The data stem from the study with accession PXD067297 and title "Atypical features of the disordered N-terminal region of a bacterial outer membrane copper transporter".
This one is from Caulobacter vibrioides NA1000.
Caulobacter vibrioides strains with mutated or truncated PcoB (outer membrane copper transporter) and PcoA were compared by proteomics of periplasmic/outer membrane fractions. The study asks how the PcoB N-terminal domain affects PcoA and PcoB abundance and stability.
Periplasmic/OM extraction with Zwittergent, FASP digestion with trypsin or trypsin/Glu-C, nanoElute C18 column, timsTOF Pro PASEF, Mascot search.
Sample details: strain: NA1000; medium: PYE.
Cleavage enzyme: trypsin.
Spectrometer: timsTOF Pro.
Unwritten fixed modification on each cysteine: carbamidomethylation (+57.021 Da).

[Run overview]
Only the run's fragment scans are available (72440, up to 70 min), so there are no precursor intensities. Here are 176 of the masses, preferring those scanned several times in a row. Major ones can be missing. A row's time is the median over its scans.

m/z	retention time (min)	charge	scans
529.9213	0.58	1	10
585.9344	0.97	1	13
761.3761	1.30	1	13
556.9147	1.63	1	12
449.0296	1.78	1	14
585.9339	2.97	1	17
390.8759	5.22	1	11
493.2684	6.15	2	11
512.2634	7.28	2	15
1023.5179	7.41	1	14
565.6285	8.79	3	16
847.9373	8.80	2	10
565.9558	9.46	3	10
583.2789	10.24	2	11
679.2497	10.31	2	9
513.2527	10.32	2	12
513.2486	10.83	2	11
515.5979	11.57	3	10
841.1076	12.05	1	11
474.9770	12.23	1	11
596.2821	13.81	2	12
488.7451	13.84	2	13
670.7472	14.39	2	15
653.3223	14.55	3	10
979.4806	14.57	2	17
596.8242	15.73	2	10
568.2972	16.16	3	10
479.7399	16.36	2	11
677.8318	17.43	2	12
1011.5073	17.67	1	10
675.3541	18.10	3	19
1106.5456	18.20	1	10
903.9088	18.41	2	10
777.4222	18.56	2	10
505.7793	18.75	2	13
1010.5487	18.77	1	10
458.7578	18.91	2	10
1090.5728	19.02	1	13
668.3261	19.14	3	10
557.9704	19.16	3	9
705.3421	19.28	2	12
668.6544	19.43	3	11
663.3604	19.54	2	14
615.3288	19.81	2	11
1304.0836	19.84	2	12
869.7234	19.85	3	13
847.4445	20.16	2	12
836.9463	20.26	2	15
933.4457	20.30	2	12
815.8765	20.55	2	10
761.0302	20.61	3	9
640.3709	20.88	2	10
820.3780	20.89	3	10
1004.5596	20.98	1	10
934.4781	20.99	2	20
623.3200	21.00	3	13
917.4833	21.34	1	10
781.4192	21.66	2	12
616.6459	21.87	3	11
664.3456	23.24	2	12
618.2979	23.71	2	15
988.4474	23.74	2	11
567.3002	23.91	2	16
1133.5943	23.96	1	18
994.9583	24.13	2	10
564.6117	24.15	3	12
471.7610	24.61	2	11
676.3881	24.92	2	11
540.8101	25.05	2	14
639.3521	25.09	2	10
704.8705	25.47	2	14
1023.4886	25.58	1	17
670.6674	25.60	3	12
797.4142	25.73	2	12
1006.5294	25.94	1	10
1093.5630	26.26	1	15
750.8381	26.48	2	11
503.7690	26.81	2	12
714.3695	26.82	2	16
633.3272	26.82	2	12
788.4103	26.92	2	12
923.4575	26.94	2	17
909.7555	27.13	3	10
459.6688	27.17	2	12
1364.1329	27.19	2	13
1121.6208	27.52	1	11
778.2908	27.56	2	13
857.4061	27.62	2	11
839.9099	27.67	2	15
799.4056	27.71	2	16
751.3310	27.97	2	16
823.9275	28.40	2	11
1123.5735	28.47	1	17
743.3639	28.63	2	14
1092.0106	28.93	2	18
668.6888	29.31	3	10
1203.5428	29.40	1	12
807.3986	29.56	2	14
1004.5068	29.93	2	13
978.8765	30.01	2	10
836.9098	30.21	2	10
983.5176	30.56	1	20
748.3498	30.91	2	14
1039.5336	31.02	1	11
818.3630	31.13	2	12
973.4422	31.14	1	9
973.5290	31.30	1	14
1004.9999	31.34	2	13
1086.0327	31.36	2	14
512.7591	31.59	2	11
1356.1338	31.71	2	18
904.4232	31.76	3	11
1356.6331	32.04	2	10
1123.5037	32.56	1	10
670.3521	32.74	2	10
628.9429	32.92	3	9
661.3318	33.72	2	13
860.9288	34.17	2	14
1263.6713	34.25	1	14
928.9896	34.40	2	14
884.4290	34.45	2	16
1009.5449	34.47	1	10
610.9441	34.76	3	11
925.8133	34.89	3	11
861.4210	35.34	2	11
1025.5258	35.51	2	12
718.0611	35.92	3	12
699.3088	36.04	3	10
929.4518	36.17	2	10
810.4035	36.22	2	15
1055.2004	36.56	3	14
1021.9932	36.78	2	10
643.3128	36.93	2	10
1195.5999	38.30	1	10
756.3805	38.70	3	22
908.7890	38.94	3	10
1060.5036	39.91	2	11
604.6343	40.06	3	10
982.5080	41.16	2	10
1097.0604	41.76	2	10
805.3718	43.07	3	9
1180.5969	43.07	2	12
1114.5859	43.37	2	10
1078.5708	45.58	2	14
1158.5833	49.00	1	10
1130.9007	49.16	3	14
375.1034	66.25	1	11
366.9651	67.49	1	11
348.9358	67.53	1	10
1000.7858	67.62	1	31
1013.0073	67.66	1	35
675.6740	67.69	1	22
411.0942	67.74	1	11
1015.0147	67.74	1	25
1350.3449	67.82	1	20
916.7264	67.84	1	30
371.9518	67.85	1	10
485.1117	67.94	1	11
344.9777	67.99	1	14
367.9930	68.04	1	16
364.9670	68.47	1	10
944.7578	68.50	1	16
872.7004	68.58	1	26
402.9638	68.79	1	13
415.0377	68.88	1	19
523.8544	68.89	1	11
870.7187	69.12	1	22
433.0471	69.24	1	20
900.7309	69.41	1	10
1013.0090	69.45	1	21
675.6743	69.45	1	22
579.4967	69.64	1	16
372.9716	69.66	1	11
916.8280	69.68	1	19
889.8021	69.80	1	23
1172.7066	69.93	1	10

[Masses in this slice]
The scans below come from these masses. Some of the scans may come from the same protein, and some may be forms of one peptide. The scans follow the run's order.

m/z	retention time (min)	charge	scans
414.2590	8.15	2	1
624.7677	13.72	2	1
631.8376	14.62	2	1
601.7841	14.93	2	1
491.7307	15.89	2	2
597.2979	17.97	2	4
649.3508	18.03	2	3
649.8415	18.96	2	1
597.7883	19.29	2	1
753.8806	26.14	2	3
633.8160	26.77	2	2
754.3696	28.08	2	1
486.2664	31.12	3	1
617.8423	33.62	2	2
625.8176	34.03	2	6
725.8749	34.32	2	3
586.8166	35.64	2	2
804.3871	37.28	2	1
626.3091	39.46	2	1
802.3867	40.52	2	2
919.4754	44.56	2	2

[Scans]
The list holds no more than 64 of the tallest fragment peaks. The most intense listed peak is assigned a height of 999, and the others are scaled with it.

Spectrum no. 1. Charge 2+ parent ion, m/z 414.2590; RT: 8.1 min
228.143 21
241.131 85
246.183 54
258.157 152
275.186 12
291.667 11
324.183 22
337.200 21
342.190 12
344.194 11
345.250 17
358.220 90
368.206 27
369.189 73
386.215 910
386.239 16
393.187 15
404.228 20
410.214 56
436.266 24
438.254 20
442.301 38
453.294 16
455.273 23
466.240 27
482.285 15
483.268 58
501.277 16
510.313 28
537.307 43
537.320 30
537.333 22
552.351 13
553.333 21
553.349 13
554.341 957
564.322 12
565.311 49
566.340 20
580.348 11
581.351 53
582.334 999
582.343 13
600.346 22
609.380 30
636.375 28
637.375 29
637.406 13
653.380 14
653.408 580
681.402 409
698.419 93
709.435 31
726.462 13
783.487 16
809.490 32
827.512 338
Peak annotations: 246.183: y2 | 345.250: y3 | 442.301: y4 | 726.462: y6 | 258.157: b2 | 386.215: b3 | 483.268: b4 | 582.334: b5 | 291.667: b5++ | 681.402: b6 | 553.333: y5-NH3 | 709.435: y6-NH3 | 241.131: b2-NH3 | 368.206: b3-H2O | 369.189: b3-NH3 | 466.240: b4-NH3 | 564.322: b5-H2O | 565.311: b5-NH3 | 358.220: a3 | 455.273: a4 | 554.341: a5 | 653.408: a6 | 827.512: precursor
Match: TRQPVVK, high
Source protein: Stalk cross-band protein StpB (stpB, A0A0H3CAY8)

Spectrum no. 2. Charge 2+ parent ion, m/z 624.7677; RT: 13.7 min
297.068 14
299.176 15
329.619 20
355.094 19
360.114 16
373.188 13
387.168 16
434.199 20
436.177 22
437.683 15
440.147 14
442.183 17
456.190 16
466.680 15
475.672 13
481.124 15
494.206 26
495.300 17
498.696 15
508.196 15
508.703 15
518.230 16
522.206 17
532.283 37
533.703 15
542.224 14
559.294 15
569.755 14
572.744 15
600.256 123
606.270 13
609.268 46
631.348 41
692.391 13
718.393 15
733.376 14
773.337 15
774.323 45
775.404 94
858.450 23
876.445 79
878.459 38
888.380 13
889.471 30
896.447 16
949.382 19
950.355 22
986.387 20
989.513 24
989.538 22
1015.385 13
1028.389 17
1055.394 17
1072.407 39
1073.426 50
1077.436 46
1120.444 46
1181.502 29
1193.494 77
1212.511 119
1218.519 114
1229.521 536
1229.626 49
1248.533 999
Peak annotations: none made
Match: no confident match

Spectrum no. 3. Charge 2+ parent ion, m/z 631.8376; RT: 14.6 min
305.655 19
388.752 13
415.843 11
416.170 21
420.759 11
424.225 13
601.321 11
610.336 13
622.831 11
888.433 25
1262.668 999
Peak annotations: 888.433: b8 | 622.831: precursor-H2O++ | 1262.668: precursor
Match: TTLATREDSLR, low
Source protein: Outer membrane efflux protein (CCNA_00849, A0A0H3C7Y7), if the peptide is right

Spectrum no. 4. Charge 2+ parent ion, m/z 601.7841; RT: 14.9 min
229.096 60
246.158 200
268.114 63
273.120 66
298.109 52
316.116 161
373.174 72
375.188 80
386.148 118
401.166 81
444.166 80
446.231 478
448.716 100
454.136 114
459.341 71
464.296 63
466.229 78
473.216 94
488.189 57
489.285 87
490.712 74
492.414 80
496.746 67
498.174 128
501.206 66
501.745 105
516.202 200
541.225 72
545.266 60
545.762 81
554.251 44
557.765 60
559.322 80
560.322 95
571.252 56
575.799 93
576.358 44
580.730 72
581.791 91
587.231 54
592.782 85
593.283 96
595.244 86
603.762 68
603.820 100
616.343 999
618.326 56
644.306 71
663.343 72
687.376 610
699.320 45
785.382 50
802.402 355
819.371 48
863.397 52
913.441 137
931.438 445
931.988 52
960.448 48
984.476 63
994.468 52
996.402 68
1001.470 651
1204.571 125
Peak annotations: 246.158: y2 | 446.231: y4 | 559.322: y5 | 616.343: y6 | 687.376: y7 | 802.402: y8 | 931.438: y9 | 466.229: y9++ | 501.745: y10++ | 401.166: b4 | 516.202: b5 | 587.231: b6 | 785.382: y8-NH3 | 913.441: y9-H2O | 984.476: y10-H2O | 557.765: y11-NH3++ | 498.174: b5-H2O | 373.174: a4 | 592.782: precursor-H2O++ | 593.283: precursor-NH3++ | 316.116: AED internal
Match: AEAEDAGIAEAR, high
Source protein: Periplasmic multidrug efflux lipoprotein (CCNA_01261, A0A0H3C6X3)

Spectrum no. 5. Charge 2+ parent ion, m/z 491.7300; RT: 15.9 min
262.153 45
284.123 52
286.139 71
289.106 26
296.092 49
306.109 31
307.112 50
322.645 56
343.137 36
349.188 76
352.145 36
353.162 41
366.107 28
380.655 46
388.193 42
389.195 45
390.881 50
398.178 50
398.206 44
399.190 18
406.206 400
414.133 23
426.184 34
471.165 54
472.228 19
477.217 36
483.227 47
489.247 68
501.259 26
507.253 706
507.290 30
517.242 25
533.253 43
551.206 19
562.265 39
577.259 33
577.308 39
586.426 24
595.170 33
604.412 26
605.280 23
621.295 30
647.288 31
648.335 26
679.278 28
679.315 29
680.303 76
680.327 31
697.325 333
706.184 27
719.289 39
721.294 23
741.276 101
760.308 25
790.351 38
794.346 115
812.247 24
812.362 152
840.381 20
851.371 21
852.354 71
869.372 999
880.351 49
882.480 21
Peak annotations: 262.153: y2 | 349.188: y3 | 406.206: y4 | 507.253: y5 | 697.325: y6 | 812.362: y7 | 869.372: y8 | 286.139: b3 | 577.259: b5 | 388.193: y4-H2O | 489.247: y5-H2O | 679.315: y6-H2O | 680.303: y6-NH3 | 794.346: y7-H2O | 851.371: y8-H2O | 852.354: y8-NH3 | 426.184: y8-H2O++ | 790.351: b8-H2O | 483.227: precursor-NH3++ | 306.109: DW[Trp->Kynurenin] internal
Match: LGDW[Trp->Kynurenin]TGSSR, fairly high
Source protein: Stalk cross-band protein StpB (stpB, A0A0H3CAY8)

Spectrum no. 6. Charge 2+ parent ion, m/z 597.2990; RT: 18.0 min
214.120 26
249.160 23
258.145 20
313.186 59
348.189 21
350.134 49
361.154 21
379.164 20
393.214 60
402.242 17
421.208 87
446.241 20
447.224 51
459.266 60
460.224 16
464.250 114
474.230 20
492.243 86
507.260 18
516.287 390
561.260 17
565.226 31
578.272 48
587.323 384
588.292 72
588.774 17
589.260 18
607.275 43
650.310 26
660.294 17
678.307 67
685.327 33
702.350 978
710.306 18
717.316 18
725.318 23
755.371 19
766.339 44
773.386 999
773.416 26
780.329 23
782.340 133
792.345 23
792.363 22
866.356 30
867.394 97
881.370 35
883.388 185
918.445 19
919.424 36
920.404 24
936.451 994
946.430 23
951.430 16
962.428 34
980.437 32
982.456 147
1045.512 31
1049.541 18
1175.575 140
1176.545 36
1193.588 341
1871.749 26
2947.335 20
Peak annotations: 402.242: y3 | 459.266: y4 | 516.287: y5 | 587.323: y6 | 702.350: y7 | 773.386: y8 | 936.451: y9 | 1049.541: y10 | 258.145: b3 | 421.208: b4 | 492.243: b5 | 607.275: b6 | 678.307: b7 | 792.345: b9 | 920.404: b10 | 685.327: y7-NH3 | 755.371: y8-H2O | 918.445: y9-H2O | 919.424: y9-NH3 | 474.230: b5-H2O | 589.260: b6-H2O | 660.294: b7-H2O | 717.316: b8-H2O | 393.214: a4 | 464.250: a5 | 650.310: a7 | 588.292: precursor-H2O++ | 1193.588: precursor | 348.189: IYA internal | 350.134: YAD internal
Match: SGIYADAGGQVR, high
Source protein: Stalk cross-band protein StpB (stpB, A0A0H3CAY8)

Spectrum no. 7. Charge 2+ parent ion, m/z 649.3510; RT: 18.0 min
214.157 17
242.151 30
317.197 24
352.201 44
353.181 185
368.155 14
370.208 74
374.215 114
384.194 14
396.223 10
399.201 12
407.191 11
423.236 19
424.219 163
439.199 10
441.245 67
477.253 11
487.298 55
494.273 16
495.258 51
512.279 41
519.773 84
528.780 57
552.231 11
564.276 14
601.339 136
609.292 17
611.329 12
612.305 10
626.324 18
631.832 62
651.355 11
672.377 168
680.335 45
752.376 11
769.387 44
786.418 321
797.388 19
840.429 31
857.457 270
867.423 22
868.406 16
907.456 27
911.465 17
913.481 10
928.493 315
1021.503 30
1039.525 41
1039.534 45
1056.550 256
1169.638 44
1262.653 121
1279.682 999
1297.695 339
Peak annotations: 317.197: y3 | 374.215: y4 | 487.298: y5 | 601.339: y6 | 672.377: y7 | 786.418: y8 | 857.457: y9 | 928.493: y10 | 1056.550: y11 | 528.780: y11++ | 1169.638: y12 | 242.151: b2 | 370.208: b3 | 441.245: b4 | 512.279: b5 | 626.324: b6 | 769.387: y8-NH3 | 840.429: y9-NH3 | 911.465: y10-NH3 | 1039.525: y11-NH3 | 352.201: b3-H2O | 353.181: b3-NH3 | 423.236: b4-H2O | 424.219: b4-NH3 | 494.273: b5-H2O | 495.258: b5-NH3 | 609.292: b6-NH3 | 680.335: b7-NH3 | 907.456: b9-NH3 | 214.157: a2 | 1297.695: precursor
Match: QLQAANANIGAAR, high
Source protein: Outer membrane efflux protein (CCNA_00849, A0A0H3C7Y7)

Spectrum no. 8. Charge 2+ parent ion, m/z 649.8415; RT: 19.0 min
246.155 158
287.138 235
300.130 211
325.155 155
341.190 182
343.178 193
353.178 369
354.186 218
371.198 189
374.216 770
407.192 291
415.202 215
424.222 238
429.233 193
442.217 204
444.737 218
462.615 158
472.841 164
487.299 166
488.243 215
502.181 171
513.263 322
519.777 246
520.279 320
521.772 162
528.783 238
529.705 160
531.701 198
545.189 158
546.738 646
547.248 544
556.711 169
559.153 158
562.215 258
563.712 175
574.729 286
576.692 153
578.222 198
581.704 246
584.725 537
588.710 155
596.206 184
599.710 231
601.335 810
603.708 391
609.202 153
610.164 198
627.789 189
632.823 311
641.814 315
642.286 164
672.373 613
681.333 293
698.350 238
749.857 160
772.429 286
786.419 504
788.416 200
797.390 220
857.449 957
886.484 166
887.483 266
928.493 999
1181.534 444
Relative to scan 7, this peptide measures about 0.98 Da heavier. The peaks in common include scan 7's y4, y5, y6, y7, y8, y9, y10 and y11++. Moved by the same mass: that scan's b3 to 371.198, b5 to 513.263.
Peak annotations: 246.155: y2 | 374.216: y4 | 487.299: y5 | 601.335: y6 | 672.373: y7 | 786.419: y8 | 857.449: y9 | 429.233: y9++ | 928.493: y10 | 528.783: y11++ | 371.198: b3 | 513.263: b5 | 698.350: b7 | 353.178: b3-H2O | 424.222: b4-H2O | 681.333: b7-NH3 | 300.130: NAN internal
Match: Q[Deamidated]LQAANANIGAAR, high
Source protein: Outer membrane efflux protein (CCNA_00849, A0A0H3C7Y7)

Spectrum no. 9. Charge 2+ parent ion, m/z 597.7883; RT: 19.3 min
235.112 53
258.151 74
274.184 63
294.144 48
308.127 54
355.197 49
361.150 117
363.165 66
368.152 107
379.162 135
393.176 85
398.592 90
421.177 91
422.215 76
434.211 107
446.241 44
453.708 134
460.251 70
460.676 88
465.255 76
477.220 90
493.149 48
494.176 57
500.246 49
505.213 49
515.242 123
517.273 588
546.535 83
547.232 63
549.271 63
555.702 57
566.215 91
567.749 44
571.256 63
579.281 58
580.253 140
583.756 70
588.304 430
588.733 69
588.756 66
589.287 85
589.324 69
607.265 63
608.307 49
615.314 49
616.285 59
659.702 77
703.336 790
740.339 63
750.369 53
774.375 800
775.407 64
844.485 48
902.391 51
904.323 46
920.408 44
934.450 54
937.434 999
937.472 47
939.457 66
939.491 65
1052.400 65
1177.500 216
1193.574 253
Relative to scan 6, this peptide measures about 0.98 Da heavier. Recurring here: scan 6's b6. Shifted by that mass: scan 6's y4 to 460.251, y5 to 517.273, y6 to 588.304, y7 to 703.336, y8 to 774.375.
Peak annotations: 274.184: y2 | 460.251: y4 | 517.273: y5 | 588.304: y6 | 703.336: y7 | 774.375: y8 | 937.434: y9 | 607.265: b6 | 500.246: y5-NH3 | 920.408: y9-NH3 | 589.287: precursor-NH3++
Match: SGIYADAGGQ[Deamidated]VR, fairly high
Source protein: Stalk cross-band protein StpB (stpB, A0A0H3CAY8)

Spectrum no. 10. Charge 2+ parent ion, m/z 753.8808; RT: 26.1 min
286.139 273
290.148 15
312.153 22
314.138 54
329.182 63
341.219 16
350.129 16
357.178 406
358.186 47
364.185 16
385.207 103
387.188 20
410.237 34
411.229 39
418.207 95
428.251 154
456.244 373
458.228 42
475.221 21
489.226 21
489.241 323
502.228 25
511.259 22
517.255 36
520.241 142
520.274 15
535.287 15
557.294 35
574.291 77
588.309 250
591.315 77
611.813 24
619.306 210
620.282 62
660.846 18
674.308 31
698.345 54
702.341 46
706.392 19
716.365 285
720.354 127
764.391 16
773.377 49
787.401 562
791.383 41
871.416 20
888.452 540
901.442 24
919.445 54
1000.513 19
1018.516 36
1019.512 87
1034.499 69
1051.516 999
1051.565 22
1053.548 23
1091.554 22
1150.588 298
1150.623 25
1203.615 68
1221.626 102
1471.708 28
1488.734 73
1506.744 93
Peak annotations: 290.148: y2 | 418.207: y3 | 489.241: y4 | 588.309: y5 | 716.365: y6 | 787.401: y7 | 888.452: y8 | 1051.516: y9 | 1150.588: y10 | 1221.626: y11 | 660.846: y12++ | 286.139: b3 | 357.178: b4 | 456.244: b5 | 619.306: b6 | 720.354: b7 | 791.383: b8 | 919.445: b9 | 1018.516: b10 | 698.345: y6-H2O | 385.207: y7-H2O++ | 871.416: y8-NH3 | 1034.499: y9-NH3 | 517.255: y9-H2O++ | 1203.615: y11-H2O | 702.341: b7-H2O | 773.377: b8-H2O | 901.442: b9-H2O | 1000.513: b10-H2O | 329.182: a4 | 428.251: a5 | 591.315: a6 | 1506.744: precursor | 364.185: VYT internal
Match: ADVAVYTAQVAQDR, high
Source protein: Outer membrane efflux protein (CCNA_00849, A0A0H3C7Y7)

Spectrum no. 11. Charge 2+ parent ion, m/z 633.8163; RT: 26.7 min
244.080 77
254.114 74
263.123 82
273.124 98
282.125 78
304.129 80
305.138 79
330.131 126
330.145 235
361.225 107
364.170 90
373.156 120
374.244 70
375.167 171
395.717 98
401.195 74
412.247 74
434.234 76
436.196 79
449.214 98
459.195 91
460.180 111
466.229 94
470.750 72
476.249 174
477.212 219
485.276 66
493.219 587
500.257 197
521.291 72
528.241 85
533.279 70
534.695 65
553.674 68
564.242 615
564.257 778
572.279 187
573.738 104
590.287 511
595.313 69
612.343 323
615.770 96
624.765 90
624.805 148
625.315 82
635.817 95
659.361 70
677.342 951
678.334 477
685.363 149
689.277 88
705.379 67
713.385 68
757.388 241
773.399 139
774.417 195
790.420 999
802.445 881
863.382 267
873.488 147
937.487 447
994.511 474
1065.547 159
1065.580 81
Peak annotations: 436.196: y3 | 493.219: y4 | 564.257: y5 | 677.342: y6 | 790.420: y7 | 395.717: y7++ | 937.487: y8 | 994.511: y9 | 1065.547: y10 | 533.279: y10++ | 273.124: b3 | 330.145: b4 | 477.212: b5 | 590.287: b6 | 774.417: b8 | 500.257: y5-CH4SO | 773.399: y7-NH3 | 873.488: y8-CH4SO | 459.195: b5-H2O | 460.180: b5-NH3 | 572.279: b6-H2O | 685.363: b7-H2O | 757.388: b8-NH3 | 449.214: a5 | 624.805: precursor-H2O++ | 625.315: precursor-NH3++ | 374.244: FII internal
Match: NSAGFIIAGM[Oxidation]NR, high
Source protein: Stalk cross-band protein StpB (stpB, A0A0H3CAY8)

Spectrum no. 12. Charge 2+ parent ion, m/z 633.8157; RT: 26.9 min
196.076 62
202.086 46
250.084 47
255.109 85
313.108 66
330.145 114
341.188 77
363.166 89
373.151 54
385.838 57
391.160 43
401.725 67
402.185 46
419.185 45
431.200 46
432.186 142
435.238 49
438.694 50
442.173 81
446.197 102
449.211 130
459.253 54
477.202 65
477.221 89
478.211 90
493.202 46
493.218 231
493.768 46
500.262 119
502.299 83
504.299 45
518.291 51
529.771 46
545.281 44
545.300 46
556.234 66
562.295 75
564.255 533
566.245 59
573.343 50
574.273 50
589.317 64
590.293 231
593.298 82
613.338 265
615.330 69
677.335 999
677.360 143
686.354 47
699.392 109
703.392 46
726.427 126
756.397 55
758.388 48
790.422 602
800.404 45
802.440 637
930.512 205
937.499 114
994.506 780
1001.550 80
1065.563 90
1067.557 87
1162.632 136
Same precursor as scan 11 and at about the same time. Recurring here: scan 11's b6, y4, y5, y6, y7, y8, y9 and y10.
Peak annotations: 493.218: y4 | 564.255: y5 | 677.335: y6 | 790.422: y7 | 937.499: y8 | 994.506: y9 | 1065.563: y10 | 202.086: b2 | 330.145: b4 | 477.202: b5 | 590.293: b6 | 613.338: y6-CH4SO | 726.427: y7-CH4SO | 930.512: y9-CH4SO | 1001.550: y10-CH4SO | 255.109: b3-H2O | 313.108: b4-NH3 | 686.354: b7-NH3 | 756.397: b8-H2O | 449.211: a5 | 562.295: a6 | 363.166: SAGF internal
Match: NSAGFIIAGM[Oxidation]NR, high
Source protein: Stalk cross-band protein StpB (stpB, A0A0H3CAY8)

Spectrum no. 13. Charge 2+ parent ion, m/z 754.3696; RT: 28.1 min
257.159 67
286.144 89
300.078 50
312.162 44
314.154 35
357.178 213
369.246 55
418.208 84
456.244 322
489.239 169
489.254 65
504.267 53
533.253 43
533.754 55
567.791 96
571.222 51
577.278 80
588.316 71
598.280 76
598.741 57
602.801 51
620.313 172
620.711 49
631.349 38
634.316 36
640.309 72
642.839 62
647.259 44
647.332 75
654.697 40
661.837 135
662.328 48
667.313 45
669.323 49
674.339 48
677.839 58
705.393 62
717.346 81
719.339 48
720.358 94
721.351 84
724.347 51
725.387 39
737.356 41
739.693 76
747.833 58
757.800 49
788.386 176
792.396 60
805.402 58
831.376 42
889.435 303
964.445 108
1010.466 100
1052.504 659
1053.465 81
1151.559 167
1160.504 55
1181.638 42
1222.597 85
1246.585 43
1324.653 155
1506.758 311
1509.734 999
Relative to scan 10, the neutral mass is about 0.98 Da heavier. Shared peaks include that scan's b3, b4, b5, b7, y3, y4 and y5. Moved by the same mass: that scan's y6 to 717.346, y7 to 788.386, y8 to 889.435, y9 to 1052.504, y10 to 1151.559.
Peak annotations: 418.208: y3 | 489.239: y4 | 588.316: y5 | 717.346: y6 | 788.386: y7 | 889.435: y8 | 1052.504: y9 | 1151.559: y10 | 1222.597: y11 | 286.144: b3 | 357.178: b4 | 456.244: b5 | 720.358: b7 | 602.801: y11-H2O++
Match: ADVAVYTAQ[Deamidated]VAQDR, high
Source protein: Outer membrane efflux protein (CCNA_00849, A0A0H3C7Y7)

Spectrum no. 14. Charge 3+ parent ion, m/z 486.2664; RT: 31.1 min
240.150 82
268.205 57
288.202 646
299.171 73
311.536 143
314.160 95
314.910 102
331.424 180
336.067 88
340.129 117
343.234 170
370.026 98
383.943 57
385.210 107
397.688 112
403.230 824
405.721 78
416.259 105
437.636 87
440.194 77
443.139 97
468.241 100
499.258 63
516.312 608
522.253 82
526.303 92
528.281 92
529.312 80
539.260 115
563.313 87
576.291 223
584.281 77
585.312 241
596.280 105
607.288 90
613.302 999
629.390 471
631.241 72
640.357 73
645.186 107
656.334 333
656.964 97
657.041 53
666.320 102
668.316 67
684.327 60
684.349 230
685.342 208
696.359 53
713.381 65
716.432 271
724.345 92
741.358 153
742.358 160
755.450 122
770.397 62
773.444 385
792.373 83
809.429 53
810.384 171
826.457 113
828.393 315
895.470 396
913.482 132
Peak annotations: 288.202: y2 | 403.230: y3 | 516.312: y4 | 629.390: y5 | 716.432: y6 | 773.444: y7 | 499.258: b4 | 613.302: b6 | 684.349: b7 | 741.358: b8 | 828.393: b9 | 755.450: y7-H2O | 528.281: y11-H2O++ | 539.260: b5-NH3 | 596.280: b6-NH3 | 666.320: b7-H2O | 724.345: b8-NH3 | 810.384: b9-H2O | 576.291: b12-H2O++ | 585.312: a6
Match: QRVDGGAGSLLDLR, high
Source protein: Outer membrane efflux protein (CCNA_00849, A0A0H3C7Y7)

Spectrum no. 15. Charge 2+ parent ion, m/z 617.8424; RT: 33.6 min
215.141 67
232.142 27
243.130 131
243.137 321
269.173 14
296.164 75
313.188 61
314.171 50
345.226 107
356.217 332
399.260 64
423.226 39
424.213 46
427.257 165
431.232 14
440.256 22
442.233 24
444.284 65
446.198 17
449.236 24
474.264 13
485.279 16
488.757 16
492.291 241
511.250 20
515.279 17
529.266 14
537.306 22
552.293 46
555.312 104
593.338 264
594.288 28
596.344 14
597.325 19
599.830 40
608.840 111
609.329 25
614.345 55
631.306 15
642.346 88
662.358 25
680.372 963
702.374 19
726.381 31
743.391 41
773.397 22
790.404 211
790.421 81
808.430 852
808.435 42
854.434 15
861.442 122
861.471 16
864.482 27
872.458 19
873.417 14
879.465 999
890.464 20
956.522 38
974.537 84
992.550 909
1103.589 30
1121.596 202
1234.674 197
Peak annotations: 232.142: y2 | 345.226: y3 | 492.291: y4 | 593.338: y5 | 680.372: y6 | 808.430: y7 | 879.465: y8 | 992.550: y9 | 1121.596: y10 | 243.137: b2 | 356.217: b3 | 427.257: b4 | 555.312: b5 | 642.346: b6 | 743.391: b7 | 890.464: b8 | 662.358: y6-H2O | 790.421: y7-H2O | 431.232: y8-H2O++ | 974.537: y9-H2O | 1103.589: y10-H2O | 552.293: y10-H2O++ | 537.306: b5-H2O | 872.458: b8-H2O | 215.141: a2 | 399.260: a4 | 608.840: precursor-H2O++ | 609.329: precursor-NH3++ | 1234.674: precursor | 313.188: LAQ internal | 314.171: ELA internal | 449.236: STFI internal
Match: IELAQSTFIGR, high
Source protein: Stalk cross-band protein StpB (stpB, A0A0H3CAY8)

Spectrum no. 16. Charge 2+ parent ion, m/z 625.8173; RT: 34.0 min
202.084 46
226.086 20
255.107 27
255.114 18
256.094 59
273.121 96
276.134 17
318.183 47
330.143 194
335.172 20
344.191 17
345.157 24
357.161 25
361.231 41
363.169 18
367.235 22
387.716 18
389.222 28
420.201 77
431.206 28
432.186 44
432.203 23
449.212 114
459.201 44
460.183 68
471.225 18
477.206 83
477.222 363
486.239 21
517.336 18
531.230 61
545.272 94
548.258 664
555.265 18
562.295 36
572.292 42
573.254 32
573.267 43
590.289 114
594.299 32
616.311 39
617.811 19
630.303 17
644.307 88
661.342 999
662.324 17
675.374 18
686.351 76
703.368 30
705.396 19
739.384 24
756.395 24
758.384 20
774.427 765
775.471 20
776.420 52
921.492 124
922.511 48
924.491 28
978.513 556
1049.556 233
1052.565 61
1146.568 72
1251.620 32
Compared with scan 12, this peptide measures about 16.00 Da lighter. Shared peaks include scan 12's b2, b4, b5 and b6. Moved by the same mass: scan 12's y4 to 477.222, y5 to 548.258, y6 to 661.342, y8 to 921.492, y9 to 978.513.
Peak annotations: 420.201: y3 | 477.222: y4 | 548.258: y5 | 661.342: y6 | 387.716: y7++ | 921.492: y8 | 978.513: y9 | 1049.556: y10 | 202.084: b2 | 273.121: b3 | 330.143: b4 | 477.206: b5 | 590.289: b6 | 703.368: b7 | 531.230: y5-NH3 | 644.307: y6-NH3 | 255.107: b3-H2O | 256.094: b3-NH3 | 459.201: b5-H2O | 460.183: b5-NH3 | 573.267: b6-NH3 | 686.351: b7-NH3 | 756.395: b8-H2O | 449.212: a5 | 562.295: a6 | 276.134: AGF internal
Match: NSAGFIIAGMNR, high
Source protein: Stalk cross-band protein StpB (stpB, A0A0H3CAY8)

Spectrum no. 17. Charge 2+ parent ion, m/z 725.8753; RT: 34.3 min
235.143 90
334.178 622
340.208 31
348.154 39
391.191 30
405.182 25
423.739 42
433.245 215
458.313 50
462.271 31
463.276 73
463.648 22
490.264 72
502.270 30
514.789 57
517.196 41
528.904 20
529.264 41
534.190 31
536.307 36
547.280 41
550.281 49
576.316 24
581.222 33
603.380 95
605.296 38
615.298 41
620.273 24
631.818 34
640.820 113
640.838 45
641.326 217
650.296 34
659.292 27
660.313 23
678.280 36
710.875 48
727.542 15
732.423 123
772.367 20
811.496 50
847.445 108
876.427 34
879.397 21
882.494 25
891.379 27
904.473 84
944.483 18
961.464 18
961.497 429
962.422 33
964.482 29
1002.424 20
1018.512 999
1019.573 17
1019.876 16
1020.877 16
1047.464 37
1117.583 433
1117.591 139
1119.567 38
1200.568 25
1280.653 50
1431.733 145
Peak annotations: 603.380: y5 | 732.423: y6 | 847.445: y7 | 904.473: y8 | 961.497: y9 | 1018.512: y10 | 1117.583: y11 | 1280.653: y12 | 640.820: y12++ | 334.178: b3 | 433.245: b4 | 490.264: b5 | 547.280: b6 | 944.483: y9-NH3 | 550.281: y11-H2O++ | 631.818: y12-H2O++ | 462.271: a5
Match: GIYVGGGDETTLLR, high
Source protein: Stalk cross-band protein StpB (stpB, A0A0H3CAY8)

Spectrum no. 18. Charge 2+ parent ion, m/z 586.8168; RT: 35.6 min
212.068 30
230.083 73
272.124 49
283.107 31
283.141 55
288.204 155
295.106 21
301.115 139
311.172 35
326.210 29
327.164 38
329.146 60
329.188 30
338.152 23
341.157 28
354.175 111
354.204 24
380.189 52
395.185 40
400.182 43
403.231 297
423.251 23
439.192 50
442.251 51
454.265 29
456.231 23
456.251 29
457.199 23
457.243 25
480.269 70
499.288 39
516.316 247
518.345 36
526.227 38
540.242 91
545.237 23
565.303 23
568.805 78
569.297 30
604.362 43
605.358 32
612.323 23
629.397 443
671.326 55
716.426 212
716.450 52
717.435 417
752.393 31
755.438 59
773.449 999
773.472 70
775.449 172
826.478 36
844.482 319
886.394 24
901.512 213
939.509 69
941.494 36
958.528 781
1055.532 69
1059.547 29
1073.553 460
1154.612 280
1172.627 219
Compared with scan 14, this peptide measures about 284.16 Da lighter. Recurring here: scan 14's y2, y3, y4, y5, y6 and y7. Moved by the same mass: that scan's b6 to 329.146 (b4 here), b7 to 400.182 (b5 here), b8 to 457.199 (b6 here).
Peak annotations: 288.204: y2 | 403.231: y3 | 516.316: y4 | 629.397: y5 | 716.426: y6 | 773.449: y7 | 844.482: y8 | 901.512: y9 | 958.528: y10 | 1073.553: y11 | 272.124: b3 | 329.146: b4 | 400.182: b5 | 457.199: b6 | 499.288: y4-NH3 | 755.438: y7-H2O | 826.478: y8-H2O | 442.251: y9-H2O++ | 941.494: y10-NH3 | 1055.532: y11-H2O | 439.192: b6-H2O | 526.227: b7-H2O | 752.393: b9-H2O | 1172.627: precursor | 301.115: DGGA internal
Match: VDGGAGSLLDLR, high
Source protein: Outer membrane efflux protein (CCNA_00849, A0A0H3C7Y7)

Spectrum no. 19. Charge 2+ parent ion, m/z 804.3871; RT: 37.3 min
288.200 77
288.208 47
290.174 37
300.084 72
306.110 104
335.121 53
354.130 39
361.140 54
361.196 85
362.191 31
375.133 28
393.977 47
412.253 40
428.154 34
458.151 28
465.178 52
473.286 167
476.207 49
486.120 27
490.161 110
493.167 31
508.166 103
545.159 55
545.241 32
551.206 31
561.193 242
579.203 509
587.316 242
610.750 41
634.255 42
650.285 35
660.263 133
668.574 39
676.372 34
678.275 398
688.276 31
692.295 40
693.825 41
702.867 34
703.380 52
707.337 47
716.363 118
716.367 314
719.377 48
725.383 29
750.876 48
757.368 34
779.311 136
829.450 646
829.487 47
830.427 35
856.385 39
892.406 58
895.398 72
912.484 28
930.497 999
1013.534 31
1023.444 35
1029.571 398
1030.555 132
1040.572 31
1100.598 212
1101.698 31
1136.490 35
Peak annotations: 288.200: y2 | 473.286: y4 | 587.316: y5 | 716.367: y6 | 829.450: y7 | 930.497: y8 | 1029.571: y9 | 1100.598: y10 | 508.166: b4 | 579.203: b5 | 678.275: b6 | 779.311: b7 | 892.406: b8 | 912.484: y8-H2O | 300.084: b3-H2O | 490.161: b4-H2O | 561.193: b5-H2O | 660.263: b6-H2O | 551.206: a5 | 306.110: DW[Trp->Kynurenin] internal
Match: DSDW[Trp->Kynurenin]AVTLENANLR, fairly high
Source protein: Stalk cross-band protein StpB (stpB, A0A0H3CAY8)

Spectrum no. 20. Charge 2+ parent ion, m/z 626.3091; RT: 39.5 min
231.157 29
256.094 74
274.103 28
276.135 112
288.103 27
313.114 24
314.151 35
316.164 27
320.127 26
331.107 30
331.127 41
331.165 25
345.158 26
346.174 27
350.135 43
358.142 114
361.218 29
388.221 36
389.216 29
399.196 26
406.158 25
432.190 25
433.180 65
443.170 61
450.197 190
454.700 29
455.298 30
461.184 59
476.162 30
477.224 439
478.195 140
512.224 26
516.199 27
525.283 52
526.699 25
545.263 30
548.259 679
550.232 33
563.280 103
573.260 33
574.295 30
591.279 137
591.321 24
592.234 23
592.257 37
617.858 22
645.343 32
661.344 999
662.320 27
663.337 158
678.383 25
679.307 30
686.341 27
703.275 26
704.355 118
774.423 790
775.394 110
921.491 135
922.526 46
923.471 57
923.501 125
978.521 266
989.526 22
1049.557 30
Compared with scan 16, this peptide measures about 0.98 Da heavier. The peaks in common include scan 16's y4, y5, y6, y8, y9 and y10. Moved by the same mass: scan 16's b3 to 274.103, b4 to 331.127, b5 to 478.195, b6 to 591.279, b7 to 704.355.
Peak annotations: 477.224: y4 | 548.259: y5 | 661.344: y6 | 774.423: y7 | 921.491: y8 | 978.521: y9 | 1049.557: y10 | 525.283: y10++ | 274.103: b3 | 331.127: b4 | 478.195: b5 | 591.279: b6 | 704.355: b7 | 775.394: b8 | 256.094: b3-H2O | 313.114: b4-H2O | 573.260: b6-H2O | 686.341: b7-H2O | 450.197: a5 | 563.280: a6 | 276.135: AGF internal | 389.216: AGFI internal
Match: N[Deamidated]SAGFIIAGMNR, high
Source protein: Stalk cross-band protein StpB (stpB, A0A0H3CAY8)

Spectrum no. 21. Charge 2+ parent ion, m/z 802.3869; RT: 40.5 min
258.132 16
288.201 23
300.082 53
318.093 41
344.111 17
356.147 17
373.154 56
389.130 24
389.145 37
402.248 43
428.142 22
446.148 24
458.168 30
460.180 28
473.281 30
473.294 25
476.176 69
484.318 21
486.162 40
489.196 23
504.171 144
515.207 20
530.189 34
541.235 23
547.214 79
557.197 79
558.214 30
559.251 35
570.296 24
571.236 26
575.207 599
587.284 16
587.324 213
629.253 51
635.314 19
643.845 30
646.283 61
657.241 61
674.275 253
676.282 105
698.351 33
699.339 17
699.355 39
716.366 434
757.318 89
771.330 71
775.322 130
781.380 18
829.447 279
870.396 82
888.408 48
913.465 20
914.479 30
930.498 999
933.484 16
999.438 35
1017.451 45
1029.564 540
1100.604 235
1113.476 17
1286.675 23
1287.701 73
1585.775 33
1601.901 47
Against scan 19, this peptide measures about 4.00 Da lighter. Shared peaks include that scan's y2, y4, y5, y6, y7, y8, y9 and y10. Moved by the same mass: scan 19's b4 to 504.171, b5 to 575.207, b6 to 674.275, b7 to 775.322, b8 to 888.408.
Peak annotations: 288.201: y2 | 402.248: y3 | 473.281: y4 | 587.324: y5 | 716.366: y6 | 829.447: y7 | 930.498: y8 | 1029.564: y9 | 1100.604: y10 | 1286.675: y11 | 643.845: y11++ | 318.093: b3 | 504.171: b4 | 575.207: b5 | 674.275: b6 | 775.322: b7 | 888.408: b8 | 1017.451: b9 | 570.296: y5-NH3 | 698.351: y6-H2O | 699.339: y6-NH3 | 913.465: y8-NH3 | 300.082: b3-H2O | 486.162: b4-H2O | 557.197: b5-H2O | 757.318: b7-H2O | 870.396: b8-H2O | 999.438: b9-H2O | 1113.476: b10-H2O | 476.176: a4 | 547.214: a5 | 646.283: a6 | 389.145: SDW internal | 460.180: SDWA internal
Match: DSDWAVTLENANLR, high
Source protein: Stalk cross-band protein StpB (stpB, A0A0H3CAY8)

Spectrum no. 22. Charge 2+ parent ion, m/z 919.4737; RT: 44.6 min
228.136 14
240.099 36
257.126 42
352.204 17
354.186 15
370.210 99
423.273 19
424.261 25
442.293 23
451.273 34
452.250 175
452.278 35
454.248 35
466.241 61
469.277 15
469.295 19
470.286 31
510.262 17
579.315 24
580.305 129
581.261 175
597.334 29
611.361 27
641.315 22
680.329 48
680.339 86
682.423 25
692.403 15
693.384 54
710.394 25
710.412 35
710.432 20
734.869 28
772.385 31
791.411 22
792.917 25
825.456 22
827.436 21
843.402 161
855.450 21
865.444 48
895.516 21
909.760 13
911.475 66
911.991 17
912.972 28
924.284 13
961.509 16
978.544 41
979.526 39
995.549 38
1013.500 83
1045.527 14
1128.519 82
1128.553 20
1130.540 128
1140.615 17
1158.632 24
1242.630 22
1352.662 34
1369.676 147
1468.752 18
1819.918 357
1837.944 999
Peak annotations: 466.241: y4 | 581.261: y5 | 680.339: y6 | 843.402: y7 | 1013.500: y9 | 1128.519: y10 | 1369.676: y12 | 1468.752: y13 | 734.869: y13++ | 791.411: y14++ | 855.450: y15++ | 257.126: b2 | 370.210: b3 | 469.277: b4 | 597.334: b5 | 710.412: b6 | 825.456: b7 | 995.549: b9 | 1158.632: b10 | 1352.662: y12-NH3 | 240.099: b2-NH3 | 352.204: b3-H2O | 451.273: b4-H2O | 452.250: b4-NH3 | 579.315: b5-H2O | 580.305: b5-NH3 | 692.403: b6-H2O | 693.384: b6-NH3 | 865.444: b8-NH3 | 978.544: b9-NH3 | 1140.615: b10-H2O | 682.423: a6 | 1837.944: precursor | 228.136: VQ internal
Match: QQLVQIDGLYVDGFSR, high
Source protein: Stalk cross-band protein StpB (stpB, A0A0H3CAY8)

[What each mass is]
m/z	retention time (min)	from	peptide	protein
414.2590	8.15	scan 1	TRQPVVK	stpB
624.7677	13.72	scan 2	unassigned	-
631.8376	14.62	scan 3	TTLATREDSLR (uncertain)	Outer membrane efflux protein (A0A0H3C7Y7), if the peptide is right
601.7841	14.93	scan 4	AEAEDAGIAEAR	Periplasmic multidrug efflux lipoprotein (A0A0H3C6X3)
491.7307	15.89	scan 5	LGDW[Trp->Kynurenin]TGSSR	stpB
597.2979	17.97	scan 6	SGIYADAGGQVR	stpB
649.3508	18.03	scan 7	QLQAANANIGAAR	Outer membrane efflux protein (A0A0H3C7Y7)
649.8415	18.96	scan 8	Q[Deamidated]LQAANANIGAAR	Outer membrane efflux protein (A0A0H3C7Y7)
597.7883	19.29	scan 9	SGIYADAGGQ[Deamidated]VR	stpB
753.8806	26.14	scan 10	ADVAVYTAQVAQDR	Outer membrane efflux protein (A0A0H3C7Y7)
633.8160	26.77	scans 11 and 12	NSAGFIIAGM[Oxidation]NR	stpB
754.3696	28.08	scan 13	ADVAVYTAQ[Deamidated]VAQDR	Outer membrane efflux protein (A0A0H3C7Y7)
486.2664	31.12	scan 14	QRVDGGAGSLLDLR	Outer membrane efflux protein (A0A0H3C7Y7)
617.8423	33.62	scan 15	IELAQSTFIGR	stpB
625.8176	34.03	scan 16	NSAGFIIAGMNR	stpB
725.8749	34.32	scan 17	GIYVGGGDETTLLR	stpB
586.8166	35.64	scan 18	VDGGAGSLLDLR	Outer membrane efflux protein (A0A0H3C7Y7)
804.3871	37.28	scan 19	DSDW[Trp->Kynurenin]AVTLENANLR	stpB
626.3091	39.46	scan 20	N[Deamidated]SAGFIIAGMNR	stpB
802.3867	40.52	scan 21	DSDWAVTLENANLR	stpB
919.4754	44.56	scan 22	QQLVQIDGLYVDGFSR	stpB

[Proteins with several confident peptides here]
- Scans 1, 5, 6, 9, 11, 12, 15, 16, 17, 19, 20, 21 and 22: 8 peptides of Stalk cross-band protein StpB (stpB, A0A0H3CAY8). These scans cover residues 217-234, 271-279, 282-323, 328-341 and 374-385 of its 474 residues.
- Scans 7, 8, 10, 13, 14 and 18: 4 peptides of Outer membrane efflux protein (CCNA_00849, A0A0H3C7Y7). These scans cover residues 207-220, 231-244 and 295-307 of its 467 residues. Scan 3 may belong here too.